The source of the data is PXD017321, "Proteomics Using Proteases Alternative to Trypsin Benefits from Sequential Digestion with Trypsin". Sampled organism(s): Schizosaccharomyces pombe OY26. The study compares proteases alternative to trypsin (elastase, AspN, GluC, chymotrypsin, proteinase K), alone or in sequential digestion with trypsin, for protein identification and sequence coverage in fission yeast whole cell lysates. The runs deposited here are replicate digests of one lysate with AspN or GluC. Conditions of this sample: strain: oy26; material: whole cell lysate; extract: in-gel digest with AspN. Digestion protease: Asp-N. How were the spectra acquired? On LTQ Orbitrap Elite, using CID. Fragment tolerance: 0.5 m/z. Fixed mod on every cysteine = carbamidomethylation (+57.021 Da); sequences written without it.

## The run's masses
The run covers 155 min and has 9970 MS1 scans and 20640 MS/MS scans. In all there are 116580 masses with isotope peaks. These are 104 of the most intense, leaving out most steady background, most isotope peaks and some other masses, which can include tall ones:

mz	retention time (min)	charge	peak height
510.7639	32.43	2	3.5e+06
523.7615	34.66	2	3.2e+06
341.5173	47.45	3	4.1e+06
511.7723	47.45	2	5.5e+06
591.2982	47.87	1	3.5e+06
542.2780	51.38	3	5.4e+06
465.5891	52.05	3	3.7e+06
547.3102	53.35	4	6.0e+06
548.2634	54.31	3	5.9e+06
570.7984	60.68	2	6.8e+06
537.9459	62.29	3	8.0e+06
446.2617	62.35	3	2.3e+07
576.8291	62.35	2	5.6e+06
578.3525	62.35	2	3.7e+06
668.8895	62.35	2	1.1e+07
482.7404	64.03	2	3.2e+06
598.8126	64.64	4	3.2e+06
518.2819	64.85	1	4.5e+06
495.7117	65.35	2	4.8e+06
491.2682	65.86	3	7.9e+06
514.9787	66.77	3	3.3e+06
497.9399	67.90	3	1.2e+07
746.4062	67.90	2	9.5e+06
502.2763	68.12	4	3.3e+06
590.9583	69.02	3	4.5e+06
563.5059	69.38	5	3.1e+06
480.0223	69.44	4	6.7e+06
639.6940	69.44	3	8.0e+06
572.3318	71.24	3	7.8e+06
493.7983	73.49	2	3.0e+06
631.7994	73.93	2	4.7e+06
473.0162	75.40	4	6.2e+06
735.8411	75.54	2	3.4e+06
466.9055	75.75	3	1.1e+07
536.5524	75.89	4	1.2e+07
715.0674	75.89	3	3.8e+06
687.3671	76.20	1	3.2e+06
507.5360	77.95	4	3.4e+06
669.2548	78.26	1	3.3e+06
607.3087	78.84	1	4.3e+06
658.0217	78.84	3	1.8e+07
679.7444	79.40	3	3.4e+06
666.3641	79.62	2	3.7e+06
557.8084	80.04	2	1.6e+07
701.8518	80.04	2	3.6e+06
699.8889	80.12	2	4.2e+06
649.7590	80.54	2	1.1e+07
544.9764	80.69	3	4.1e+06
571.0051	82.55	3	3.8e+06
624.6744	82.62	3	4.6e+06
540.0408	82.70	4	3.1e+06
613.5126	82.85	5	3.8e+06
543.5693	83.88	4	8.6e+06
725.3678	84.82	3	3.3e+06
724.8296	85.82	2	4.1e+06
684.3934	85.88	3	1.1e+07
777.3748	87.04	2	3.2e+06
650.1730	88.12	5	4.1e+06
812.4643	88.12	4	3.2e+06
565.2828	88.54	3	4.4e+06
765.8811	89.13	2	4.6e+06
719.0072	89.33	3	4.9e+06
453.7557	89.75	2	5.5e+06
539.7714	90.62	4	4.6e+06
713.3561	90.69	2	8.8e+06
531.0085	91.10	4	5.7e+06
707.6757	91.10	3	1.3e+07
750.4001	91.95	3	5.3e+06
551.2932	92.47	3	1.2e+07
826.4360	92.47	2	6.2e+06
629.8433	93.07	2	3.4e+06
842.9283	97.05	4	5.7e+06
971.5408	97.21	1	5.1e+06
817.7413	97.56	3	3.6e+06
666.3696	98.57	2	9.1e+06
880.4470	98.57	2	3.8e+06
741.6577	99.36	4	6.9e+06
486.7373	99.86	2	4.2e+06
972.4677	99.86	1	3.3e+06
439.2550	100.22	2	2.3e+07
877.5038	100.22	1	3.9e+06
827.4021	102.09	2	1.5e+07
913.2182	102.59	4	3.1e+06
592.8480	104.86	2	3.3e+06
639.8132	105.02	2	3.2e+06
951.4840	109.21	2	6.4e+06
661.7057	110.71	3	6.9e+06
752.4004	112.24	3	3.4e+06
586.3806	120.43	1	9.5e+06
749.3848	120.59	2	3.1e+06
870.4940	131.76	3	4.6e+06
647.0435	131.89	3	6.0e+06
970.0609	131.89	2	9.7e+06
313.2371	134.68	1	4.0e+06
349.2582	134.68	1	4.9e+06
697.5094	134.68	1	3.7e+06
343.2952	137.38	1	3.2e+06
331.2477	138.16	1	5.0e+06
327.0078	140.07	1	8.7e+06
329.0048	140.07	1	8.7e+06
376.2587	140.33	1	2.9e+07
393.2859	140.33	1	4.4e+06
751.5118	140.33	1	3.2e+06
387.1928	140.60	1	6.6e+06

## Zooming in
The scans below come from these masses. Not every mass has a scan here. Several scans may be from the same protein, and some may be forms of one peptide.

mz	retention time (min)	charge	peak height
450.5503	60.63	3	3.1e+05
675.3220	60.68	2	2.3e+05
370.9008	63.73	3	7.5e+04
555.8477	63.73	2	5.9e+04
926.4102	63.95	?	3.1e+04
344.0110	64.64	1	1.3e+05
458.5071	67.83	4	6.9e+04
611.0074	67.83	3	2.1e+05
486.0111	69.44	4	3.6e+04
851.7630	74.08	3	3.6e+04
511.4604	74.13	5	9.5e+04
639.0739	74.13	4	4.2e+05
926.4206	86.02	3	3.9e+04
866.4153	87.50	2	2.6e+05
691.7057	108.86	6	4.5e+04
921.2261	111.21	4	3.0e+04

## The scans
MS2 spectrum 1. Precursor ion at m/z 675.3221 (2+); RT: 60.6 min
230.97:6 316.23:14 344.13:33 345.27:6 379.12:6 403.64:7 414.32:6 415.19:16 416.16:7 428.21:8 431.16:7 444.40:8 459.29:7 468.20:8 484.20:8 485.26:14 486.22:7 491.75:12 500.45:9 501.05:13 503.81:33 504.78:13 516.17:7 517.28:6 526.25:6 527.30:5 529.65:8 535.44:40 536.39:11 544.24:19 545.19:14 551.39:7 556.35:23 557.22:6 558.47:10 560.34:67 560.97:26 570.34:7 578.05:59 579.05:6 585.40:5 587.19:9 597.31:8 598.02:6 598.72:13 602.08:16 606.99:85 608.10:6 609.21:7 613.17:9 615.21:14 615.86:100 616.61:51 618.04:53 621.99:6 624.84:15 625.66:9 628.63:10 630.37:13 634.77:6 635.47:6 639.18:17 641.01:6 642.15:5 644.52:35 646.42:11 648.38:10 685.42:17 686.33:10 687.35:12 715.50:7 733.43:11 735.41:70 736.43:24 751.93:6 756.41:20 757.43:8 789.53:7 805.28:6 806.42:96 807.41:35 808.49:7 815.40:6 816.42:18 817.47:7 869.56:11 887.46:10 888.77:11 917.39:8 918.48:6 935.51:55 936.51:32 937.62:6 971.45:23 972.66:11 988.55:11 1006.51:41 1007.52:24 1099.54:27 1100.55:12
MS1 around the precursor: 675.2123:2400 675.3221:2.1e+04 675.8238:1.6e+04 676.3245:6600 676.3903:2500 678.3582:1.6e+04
Matched peaks: 379.12 = y(3)+, 535.44 = y(4)+, 735.41 = y(6)+, 806.42 = y(7)+, 935.51 = y(8)+, 1006.51 = y(9)+, 503.81 = y(9)++, 560.34 = y(10)++, 618.04 = y(11)++, 230.97 = b(2)+, 344.13 = b(3)+, 415.19 = b(4)+, 544.24 = b(5)+, 615.21 = b(6)+, 815.40 = b(8)+, 971.45 = b(9)+, 1099.54 = b(10)+, 615.86 = b(11)++, 988.55 = y(9)-H2O+, 526.25 = b(5)-H2O+, 597.31 = b(6)-H2O+, 316.23 = a(3)+, 516.17 = a(5)+, 536.39 = y(4)+ isotope, 736.43 = y(6)+ isotope, 807.41 = y(7)+ isotope, 936.51 = y(8)+ isotope, 1007.52 = y(9)+ isotope, 1100.55 = b(10)+ isotope
Candidate sequences:
  DDIAEAAERKMT (confidence 0.99)
Protein: Probable asparagine--tRNA ligase, cytoplasmic (nrs1, O94567)

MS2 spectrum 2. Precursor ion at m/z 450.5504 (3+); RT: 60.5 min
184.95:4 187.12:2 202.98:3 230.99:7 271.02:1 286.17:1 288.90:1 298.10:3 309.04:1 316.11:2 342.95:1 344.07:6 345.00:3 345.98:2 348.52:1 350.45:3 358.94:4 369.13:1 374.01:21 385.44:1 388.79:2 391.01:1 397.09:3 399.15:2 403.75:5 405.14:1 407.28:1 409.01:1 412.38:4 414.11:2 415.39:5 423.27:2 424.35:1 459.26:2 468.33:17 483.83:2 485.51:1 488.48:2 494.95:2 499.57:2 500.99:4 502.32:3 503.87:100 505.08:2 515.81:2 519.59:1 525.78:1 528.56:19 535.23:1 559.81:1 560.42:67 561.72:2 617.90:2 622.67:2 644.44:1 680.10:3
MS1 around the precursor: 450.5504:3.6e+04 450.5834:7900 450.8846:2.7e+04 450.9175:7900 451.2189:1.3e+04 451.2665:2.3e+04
The same neutral mass as scan 1, in a different charge state and at about the same time. Recurring here: that scan's b(2)+, b(3)+, y(9)++, y(10)++ and y(11)++.
Matched peaks: 403.75 = y(7)++, 468.33 = y(8)++, 503.87 = y(9)++, 560.42 = y(10)++, 374.01 = y(10)+++, 617.90 = y(11)++, 230.99 = b(2)+, 344.07 = b(3)+, 397.09 = b(4)-H2O+, 202.98 = a(2)+, 316.11 = a(3)+
Candidate sequences:
  DDIAEAAERKMT (confidence 0.99)
Protein: Probable asparagine--tRNA ligase, cytoplasmic (nrs1, O94567)

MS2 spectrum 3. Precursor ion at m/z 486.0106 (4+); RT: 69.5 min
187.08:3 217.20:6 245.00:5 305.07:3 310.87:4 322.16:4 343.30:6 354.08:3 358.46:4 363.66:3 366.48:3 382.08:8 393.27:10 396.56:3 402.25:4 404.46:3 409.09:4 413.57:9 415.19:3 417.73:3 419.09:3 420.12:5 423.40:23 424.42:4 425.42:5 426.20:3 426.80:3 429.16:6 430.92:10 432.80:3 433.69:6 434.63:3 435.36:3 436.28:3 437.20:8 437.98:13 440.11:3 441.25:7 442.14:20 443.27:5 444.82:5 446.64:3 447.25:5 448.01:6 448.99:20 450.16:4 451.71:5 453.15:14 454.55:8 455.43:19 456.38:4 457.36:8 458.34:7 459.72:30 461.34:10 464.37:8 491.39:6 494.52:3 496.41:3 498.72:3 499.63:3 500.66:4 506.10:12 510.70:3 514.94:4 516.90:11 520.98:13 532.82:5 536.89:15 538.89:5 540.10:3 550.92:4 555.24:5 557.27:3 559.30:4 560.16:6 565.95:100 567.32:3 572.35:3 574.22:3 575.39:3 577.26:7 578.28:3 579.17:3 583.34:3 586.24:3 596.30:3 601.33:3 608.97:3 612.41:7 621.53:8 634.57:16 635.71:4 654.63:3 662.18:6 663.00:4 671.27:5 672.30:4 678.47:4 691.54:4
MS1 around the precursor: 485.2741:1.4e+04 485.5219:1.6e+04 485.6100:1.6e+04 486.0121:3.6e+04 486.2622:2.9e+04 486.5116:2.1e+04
Matched peaks: -
Candidate sequences: unknown

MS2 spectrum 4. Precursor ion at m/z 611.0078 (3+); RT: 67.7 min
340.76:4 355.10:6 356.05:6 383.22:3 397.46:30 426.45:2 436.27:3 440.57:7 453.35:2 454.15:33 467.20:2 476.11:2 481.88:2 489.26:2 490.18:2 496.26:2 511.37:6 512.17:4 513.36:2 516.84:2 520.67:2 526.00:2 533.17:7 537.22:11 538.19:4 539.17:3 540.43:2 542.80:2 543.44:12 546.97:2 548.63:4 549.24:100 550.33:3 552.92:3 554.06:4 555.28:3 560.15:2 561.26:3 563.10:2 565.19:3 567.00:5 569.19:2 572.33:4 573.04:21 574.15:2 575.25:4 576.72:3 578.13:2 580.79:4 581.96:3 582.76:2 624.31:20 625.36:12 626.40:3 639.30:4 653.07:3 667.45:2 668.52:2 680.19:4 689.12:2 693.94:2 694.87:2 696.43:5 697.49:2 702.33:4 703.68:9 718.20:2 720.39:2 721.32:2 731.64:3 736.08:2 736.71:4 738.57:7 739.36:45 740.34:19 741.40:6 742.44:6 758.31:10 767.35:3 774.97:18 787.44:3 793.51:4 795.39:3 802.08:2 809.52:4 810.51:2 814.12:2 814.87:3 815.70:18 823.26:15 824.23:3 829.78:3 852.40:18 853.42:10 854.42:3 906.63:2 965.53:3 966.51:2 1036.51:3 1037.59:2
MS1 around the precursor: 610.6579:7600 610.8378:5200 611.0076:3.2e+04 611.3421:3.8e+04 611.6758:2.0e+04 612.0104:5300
Matched peaks: 436.27 = y(3)+, 537.22 = y(4)+, 624.31 = y(5)+, 739.36 = y(6)+, 852.40 = y(7)+, 965.53 = y(8)+, 1036.51 = y(9)+, 575.25 = y(10)++, 703.68 = y(12)++, 823.26 = y(15)++, 549.24 = y(15)+++, 573.04 = y(16)+++, 355.10 = b(4)+, 795.39 = b(8)+, 538.19 = y(4)+ isotope, 740.34 = y(6)+ isotope, 853.42 = y(7)+ isotope, 966.51 = y(8)+ isotope, 1037.59 = y(9)+ isotope
Candidate sequences:
  DAPAAKKIAIIDSTNFR (confidence 0.99)
Protein: Probable asparagine--tRNA ligase, cytoplasmic (nrs1, O94567)

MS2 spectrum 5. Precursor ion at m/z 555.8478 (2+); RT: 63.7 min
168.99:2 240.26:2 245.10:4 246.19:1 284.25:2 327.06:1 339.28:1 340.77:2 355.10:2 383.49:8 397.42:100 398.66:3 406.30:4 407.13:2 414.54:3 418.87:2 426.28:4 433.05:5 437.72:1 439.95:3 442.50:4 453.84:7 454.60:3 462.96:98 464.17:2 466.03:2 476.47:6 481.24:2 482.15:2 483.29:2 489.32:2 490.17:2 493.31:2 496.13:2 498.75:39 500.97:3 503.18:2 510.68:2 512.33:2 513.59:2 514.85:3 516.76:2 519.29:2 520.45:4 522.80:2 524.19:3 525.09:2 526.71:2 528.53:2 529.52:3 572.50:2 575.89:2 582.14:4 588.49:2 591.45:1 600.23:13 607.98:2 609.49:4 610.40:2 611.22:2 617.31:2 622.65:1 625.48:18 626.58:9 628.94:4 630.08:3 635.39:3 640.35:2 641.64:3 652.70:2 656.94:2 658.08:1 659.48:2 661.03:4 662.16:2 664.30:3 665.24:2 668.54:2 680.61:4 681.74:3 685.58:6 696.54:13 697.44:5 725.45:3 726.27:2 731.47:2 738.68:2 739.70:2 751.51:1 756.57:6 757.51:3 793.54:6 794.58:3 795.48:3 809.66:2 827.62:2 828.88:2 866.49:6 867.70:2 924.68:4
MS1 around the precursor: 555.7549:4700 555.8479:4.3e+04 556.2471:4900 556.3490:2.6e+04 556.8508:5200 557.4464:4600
Matched peaks: 685.58 = y(6)+, 756.57 = y(7)+, 827.62 = y(8)+, 924.68 = y(9)+, 462.96 = y(9)++, 498.75 = y(10)++, 284.25 = b(3)+, 426.28 = b(5)+, 795.48 = b(8)+, 866.49 = b(9)+, 757.51 = y(7)+ isotope
Candidate sequences:
  DAPAAKKIAII (confidence 0.99)
Protein: Probable asparagine--tRNA ligase, cytoplasmic (nrs1, O94567)

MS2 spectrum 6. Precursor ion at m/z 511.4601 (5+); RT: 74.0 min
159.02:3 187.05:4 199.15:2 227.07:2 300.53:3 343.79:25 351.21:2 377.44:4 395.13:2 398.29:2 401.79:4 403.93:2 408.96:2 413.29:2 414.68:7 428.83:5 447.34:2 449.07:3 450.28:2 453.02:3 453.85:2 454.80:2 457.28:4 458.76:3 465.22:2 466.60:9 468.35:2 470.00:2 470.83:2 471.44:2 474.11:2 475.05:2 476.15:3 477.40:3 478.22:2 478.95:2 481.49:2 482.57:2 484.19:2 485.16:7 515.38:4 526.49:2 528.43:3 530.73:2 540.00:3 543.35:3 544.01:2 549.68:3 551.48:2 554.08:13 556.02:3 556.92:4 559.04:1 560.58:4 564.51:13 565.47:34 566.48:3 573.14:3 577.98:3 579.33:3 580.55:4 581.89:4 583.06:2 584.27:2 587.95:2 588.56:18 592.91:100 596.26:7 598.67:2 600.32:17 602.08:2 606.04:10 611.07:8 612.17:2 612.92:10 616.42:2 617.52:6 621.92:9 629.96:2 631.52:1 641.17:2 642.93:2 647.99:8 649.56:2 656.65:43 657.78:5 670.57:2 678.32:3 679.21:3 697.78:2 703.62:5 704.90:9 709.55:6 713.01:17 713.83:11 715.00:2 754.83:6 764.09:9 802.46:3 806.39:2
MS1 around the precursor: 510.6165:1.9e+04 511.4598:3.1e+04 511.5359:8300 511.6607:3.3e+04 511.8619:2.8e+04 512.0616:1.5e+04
Matched peaks: 802.46 = y(7)+, 466.60 = y(8)++, 565.47 = y(10)++, 621.92 = y(11)++, 187.05 = b(2)+, 656.65 = b(11)++, 713.01 = b(12)++, 612.92 = y(11)-H2O++
Candidate sequences:
  DAIKYLNEHNILTPEGEQHKFG (confidence 0.99)
Protein: Probable asparagine--tRNA ligase, cytoplasmic (nrs1, O94567)

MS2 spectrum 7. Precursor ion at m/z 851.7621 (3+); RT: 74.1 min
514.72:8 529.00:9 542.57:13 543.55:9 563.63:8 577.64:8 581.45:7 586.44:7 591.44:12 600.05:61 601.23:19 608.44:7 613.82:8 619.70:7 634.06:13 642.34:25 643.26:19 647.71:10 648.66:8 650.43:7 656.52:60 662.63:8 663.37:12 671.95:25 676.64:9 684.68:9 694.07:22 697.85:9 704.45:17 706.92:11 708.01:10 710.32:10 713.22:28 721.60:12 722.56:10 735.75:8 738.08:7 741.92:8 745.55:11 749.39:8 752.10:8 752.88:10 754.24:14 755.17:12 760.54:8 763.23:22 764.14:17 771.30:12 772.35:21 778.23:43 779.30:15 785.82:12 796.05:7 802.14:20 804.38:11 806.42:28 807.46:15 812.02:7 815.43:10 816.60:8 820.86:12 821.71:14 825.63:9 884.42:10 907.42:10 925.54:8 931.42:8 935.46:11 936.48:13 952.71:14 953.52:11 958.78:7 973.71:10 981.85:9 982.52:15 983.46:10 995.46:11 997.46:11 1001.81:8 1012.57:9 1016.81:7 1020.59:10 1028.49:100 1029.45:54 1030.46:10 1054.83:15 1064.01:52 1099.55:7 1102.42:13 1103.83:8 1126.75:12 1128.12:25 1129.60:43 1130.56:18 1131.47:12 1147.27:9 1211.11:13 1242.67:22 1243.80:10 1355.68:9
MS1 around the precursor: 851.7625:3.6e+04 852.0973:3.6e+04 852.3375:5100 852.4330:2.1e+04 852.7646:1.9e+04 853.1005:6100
Matched peaks: 745.55 = y(6)+, 931.42 = y(8)+, 1028.49 = y(9)+, 514.72 = y(9)++, 1129.60 = y(10)+, 1242.67 = y(11)+, 1355.68 = y(12)+, 925.54 = y(16)++, 1064.01 = y(18)++, 752.10 = y(19)+++, 591.44 = b(5)+, 704.45 = b(6)+, 600.05 = b(10)++, 656.52 = b(11)++, 713.22 = b(12)++, 812.02 = b(14)++, 778.23 = b(20)+++, 1029.45 = y(9)+ isotope, 1130.56 = y(10)+ isotope, 1243.80 = y(11)+ isotope
Candidate sequences:
  DAIKYLNEHNILTPEGEQHKFG (confidence 0.99)
Protein: Probable asparagine--tRNA ligase, cytoplasmic (nrs1, O94567)

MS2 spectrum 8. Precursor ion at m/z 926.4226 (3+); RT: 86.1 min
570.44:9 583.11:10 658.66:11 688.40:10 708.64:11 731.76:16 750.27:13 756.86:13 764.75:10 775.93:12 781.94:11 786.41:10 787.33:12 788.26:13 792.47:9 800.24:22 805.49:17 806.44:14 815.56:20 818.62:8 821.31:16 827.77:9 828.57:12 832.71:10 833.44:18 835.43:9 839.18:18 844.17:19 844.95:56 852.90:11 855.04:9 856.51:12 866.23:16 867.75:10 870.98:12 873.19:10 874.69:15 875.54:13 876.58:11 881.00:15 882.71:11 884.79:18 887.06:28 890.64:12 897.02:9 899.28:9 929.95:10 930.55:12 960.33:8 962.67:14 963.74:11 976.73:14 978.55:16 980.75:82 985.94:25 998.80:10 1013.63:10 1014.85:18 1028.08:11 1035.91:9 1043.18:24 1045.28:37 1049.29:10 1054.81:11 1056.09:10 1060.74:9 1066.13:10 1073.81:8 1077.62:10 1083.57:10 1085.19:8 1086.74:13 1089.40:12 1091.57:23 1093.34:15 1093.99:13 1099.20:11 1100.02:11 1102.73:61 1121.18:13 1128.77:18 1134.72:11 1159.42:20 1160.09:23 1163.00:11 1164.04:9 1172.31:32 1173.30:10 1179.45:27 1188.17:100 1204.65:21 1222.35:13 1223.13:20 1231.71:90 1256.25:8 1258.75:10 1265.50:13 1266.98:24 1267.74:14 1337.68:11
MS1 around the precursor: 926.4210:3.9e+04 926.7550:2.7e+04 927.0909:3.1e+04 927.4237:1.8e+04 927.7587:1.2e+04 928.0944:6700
Matched peaks: 708.64 = y(13)++, 929.95 = y(18)++, 980.75 = y(19)++, 1045.28 = y(20)++, 1102.73 = y(21)++, 1188.17 = y(23)++, 1231.71 = y(24)++, 775.93 = b(16)++
Candidate sequences:
  DEASGNDETGNGSQTSPFKTAIHALET (confidence 0.99)
Protein: Probable asparagine--tRNA ligase, cytoplasmic (nrs1, O94567)

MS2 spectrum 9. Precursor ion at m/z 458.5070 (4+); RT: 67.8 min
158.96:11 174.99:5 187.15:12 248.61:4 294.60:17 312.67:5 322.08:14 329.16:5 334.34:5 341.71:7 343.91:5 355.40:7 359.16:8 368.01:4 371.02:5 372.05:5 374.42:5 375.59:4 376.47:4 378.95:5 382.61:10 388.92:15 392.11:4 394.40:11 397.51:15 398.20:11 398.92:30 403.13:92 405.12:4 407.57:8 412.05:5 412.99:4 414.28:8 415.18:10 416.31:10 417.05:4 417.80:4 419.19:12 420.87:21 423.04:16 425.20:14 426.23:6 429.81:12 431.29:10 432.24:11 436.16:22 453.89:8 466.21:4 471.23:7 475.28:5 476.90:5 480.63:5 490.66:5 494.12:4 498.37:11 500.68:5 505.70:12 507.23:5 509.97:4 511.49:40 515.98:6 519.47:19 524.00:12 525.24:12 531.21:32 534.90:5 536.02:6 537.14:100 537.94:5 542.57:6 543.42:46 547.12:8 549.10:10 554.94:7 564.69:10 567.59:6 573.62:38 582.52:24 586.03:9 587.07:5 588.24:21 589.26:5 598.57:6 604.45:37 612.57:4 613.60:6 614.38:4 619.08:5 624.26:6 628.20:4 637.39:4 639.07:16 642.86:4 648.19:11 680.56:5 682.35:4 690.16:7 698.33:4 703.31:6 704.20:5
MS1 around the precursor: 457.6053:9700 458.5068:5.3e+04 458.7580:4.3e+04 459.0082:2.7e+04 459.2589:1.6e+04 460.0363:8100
The same neutral mass as scan 4, at another charge and at about the same time. Recurring here: that scan's y(3)+, y(4)+ and y(5)+.
Matched peaks: 174.99 = y(1)+, 322.08 = y(2)+, 436.16 = y(3)+, 537.14 = y(4)+, 624.26 = y(5)+, 187.15 = b(2)+, 682.35 = b(7)+, 604.45 = b(12)++, 403.13 = b(12)+++, 648.19 = b(13)++, 158.96 = a(2)+, 398.20 = b(8)++ or a(5)+
Candidate sequences:
  DAPAAKKIAIIDSTNFR (confidence 0.99)
Protein: Probable asparagine--tRNA ligase, cytoplasmic (nrs1, O94567)

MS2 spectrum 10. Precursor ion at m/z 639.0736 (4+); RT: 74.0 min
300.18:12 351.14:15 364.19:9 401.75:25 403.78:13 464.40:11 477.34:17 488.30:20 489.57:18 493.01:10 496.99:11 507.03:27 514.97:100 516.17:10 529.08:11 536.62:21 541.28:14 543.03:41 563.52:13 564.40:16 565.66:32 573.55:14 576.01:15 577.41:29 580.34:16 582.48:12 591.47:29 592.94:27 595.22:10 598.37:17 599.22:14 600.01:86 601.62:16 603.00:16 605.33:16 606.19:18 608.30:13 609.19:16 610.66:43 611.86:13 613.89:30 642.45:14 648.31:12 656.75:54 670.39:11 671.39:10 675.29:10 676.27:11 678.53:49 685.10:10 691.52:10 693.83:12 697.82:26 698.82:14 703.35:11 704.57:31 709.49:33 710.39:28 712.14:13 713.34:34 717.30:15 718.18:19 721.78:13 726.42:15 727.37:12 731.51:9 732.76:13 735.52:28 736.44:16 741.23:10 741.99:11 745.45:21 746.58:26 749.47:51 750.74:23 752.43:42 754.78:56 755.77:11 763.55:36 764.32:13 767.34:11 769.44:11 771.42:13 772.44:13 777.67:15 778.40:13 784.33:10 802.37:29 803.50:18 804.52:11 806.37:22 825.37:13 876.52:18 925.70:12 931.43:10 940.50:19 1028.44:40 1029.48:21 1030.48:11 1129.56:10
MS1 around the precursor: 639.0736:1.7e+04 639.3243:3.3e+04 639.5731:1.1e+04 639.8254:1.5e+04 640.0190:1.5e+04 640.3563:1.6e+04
The same neutral mass as scan 7, in a different charge state and at about the same time. The peaks in common include that scan's b(12)++, y(6)+, y(8)+, y(9)+, y(9)++, y(10)+, y(16)++ and y(19)+++.
Matched peaks: 351.14 = y(3)+, 488.30 = y(4)+, 745.45 = y(6)+, 802.37 = y(7)+, 931.43 = y(8)+, 1028.44 = y(9)+, 514.97 = y(9)++, 1129.56 = y(10)+, 565.66 = y(10)++, 678.53 = y(12)++, 925.70 = y(16)++, 709.49 = y(18)+++, 752.43 = y(19)+++, 300.18 = b(3)+, 591.47 = b(5)+, 704.57 = b(6)+, 543.03 = b(9)++, 600.01 = b(10)++, 656.75 = b(11)++, 713.34 = b(12)++, 763.55 = b(13)++, 876.52 = b(15)++, 803.50 = y(7)+ isotope, 1029.48 = y(9)+ isotope
Candidate sequences:
  DAIKYLNEHNILTPEGEQHKFG (confidence 0.99)
Protein: Probable asparagine--tRNA ligase, cytoplasmic (nrs1, O94567)

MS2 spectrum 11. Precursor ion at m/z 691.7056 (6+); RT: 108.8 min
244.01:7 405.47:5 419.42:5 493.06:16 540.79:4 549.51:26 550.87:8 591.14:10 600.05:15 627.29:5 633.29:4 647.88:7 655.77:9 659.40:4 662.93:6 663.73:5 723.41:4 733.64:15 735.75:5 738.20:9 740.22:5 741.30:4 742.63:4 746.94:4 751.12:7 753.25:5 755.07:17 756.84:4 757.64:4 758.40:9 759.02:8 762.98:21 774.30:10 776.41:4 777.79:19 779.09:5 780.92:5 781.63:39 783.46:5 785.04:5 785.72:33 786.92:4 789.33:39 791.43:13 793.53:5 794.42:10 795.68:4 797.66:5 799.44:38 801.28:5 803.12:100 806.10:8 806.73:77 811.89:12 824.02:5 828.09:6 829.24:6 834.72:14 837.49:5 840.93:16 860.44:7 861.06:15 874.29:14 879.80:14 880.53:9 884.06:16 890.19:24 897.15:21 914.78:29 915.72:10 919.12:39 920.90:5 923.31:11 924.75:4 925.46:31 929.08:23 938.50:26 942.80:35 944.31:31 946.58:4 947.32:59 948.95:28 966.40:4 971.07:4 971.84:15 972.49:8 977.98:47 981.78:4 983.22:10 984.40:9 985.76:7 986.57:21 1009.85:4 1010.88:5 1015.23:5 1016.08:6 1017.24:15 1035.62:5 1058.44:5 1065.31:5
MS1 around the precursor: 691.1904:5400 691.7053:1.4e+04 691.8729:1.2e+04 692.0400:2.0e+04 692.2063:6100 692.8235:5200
Matched peaks: 774.30 = y(7)+, 879.80 = y(22)+++, 983.22 = y(24)+++, 244.01 = b(2)+, 627.29 = b(5)+, 837.49 = b(7)+, 493.06 = b(8)++, 549.51 = b(9)++, 600.05 = b(10)++, 755.07 = b(12)++
Candidate sequences:
  DQINRPIFLTYFPLEIKSFYMKRVVDRPELTESV via the M+1 peak (confidence 0.75)
Protein: Probable asparagine--tRNA ligase, cytoplasmic (nrs1, O94567), if the peptide is right

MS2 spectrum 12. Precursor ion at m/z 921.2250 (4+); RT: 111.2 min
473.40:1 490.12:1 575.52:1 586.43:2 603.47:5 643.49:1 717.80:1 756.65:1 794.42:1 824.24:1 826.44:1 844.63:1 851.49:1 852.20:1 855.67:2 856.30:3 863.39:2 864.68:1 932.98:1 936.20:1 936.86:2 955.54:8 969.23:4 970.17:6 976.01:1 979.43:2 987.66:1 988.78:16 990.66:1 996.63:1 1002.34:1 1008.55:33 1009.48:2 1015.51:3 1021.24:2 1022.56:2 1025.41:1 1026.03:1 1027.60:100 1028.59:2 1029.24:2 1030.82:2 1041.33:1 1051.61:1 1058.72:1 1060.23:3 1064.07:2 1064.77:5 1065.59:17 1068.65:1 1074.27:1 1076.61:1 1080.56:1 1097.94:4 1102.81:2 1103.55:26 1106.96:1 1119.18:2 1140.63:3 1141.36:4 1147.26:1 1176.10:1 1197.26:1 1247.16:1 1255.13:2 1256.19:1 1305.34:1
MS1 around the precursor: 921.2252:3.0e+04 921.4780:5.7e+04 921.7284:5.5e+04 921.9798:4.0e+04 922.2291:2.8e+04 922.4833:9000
Matched peaks: 1008.55 = y(19)++, 1255.13 = y(23)++, 1027.60 = y(29)+++, 1140.63 = y(32)+++, 603.47 = b(5)+, 955.54 = b(9)-H2O+
Candidate sequences:
  DFINLGPESTVCLYGVIKELPEGKSAPGNHELVV (confidence 0.90)
Protein: Probable asparagine--tRNA ligase, cytoplasmic (nrs1, O94567)

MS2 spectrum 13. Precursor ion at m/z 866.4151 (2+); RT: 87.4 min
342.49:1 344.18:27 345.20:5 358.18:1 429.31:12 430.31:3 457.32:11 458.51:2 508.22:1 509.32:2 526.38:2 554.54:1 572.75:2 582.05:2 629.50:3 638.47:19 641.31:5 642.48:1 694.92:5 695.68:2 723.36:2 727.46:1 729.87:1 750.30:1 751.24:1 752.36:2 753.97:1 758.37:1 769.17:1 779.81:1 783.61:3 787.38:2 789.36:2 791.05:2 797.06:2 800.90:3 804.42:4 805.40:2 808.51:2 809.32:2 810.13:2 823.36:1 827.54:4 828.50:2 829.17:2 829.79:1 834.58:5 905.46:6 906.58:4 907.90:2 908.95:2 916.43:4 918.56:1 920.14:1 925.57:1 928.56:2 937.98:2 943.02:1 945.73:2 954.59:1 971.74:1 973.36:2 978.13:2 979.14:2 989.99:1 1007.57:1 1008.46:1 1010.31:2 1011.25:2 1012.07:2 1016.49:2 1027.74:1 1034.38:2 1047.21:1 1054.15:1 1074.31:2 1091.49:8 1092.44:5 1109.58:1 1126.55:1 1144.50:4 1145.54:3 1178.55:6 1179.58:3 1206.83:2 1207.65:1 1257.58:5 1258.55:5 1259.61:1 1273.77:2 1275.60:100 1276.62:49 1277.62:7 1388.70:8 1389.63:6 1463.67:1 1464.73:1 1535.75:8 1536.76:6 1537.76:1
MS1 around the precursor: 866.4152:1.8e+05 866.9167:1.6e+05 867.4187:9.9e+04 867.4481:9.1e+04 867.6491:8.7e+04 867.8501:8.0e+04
Matched peaks: -
Candidate sequences: unassigned

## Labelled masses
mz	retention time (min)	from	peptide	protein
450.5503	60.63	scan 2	DDIAEAAERKMT	nrs1
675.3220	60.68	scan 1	DDIAEAAERKMT	nrs1
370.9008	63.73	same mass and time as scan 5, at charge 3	DAPAAKKIAII	nrs1
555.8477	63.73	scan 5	DAPAAKKIAII	nrs1
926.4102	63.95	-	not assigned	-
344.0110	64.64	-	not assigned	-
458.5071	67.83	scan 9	DAPAAKKIAIIDSTNFR	nrs1
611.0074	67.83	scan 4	DAPAAKKIAIIDSTNFR	nrs1
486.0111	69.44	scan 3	not assigned	-
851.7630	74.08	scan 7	DAIKYLNEHNILTPEGEQHKFG	nrs1
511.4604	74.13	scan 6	DAIKYLNEHNILTPEGEQHKFG	nrs1
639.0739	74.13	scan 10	DAIKYLNEHNILTPEGEQHKFG	nrs1
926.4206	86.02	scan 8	DEASGNDETGNGSQTSPFKTAIHALET	nrs1
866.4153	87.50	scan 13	not assigned	-
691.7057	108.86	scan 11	DQINRPIFLTYFPLEIKSFYMKRVVDRPELTESV via the M+1 peak (uncertain)	nrs1, if the peptide is right
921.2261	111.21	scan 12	DFINLGPESTVCLYGVIKELPEGKSAPGNHELVV	nrs1

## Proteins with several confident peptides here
- Scans 1, 2, 4, 5, 6, 7, 8, 9, 10 and 12: 6 peptides of Probable asparagine--tRNA ligase, cytoplasmic (nrs1, O94567). These scans cover residues 22-48, 124-140, 186-219 and 415-448 of its 568 residues. Scan 11 may belong here too.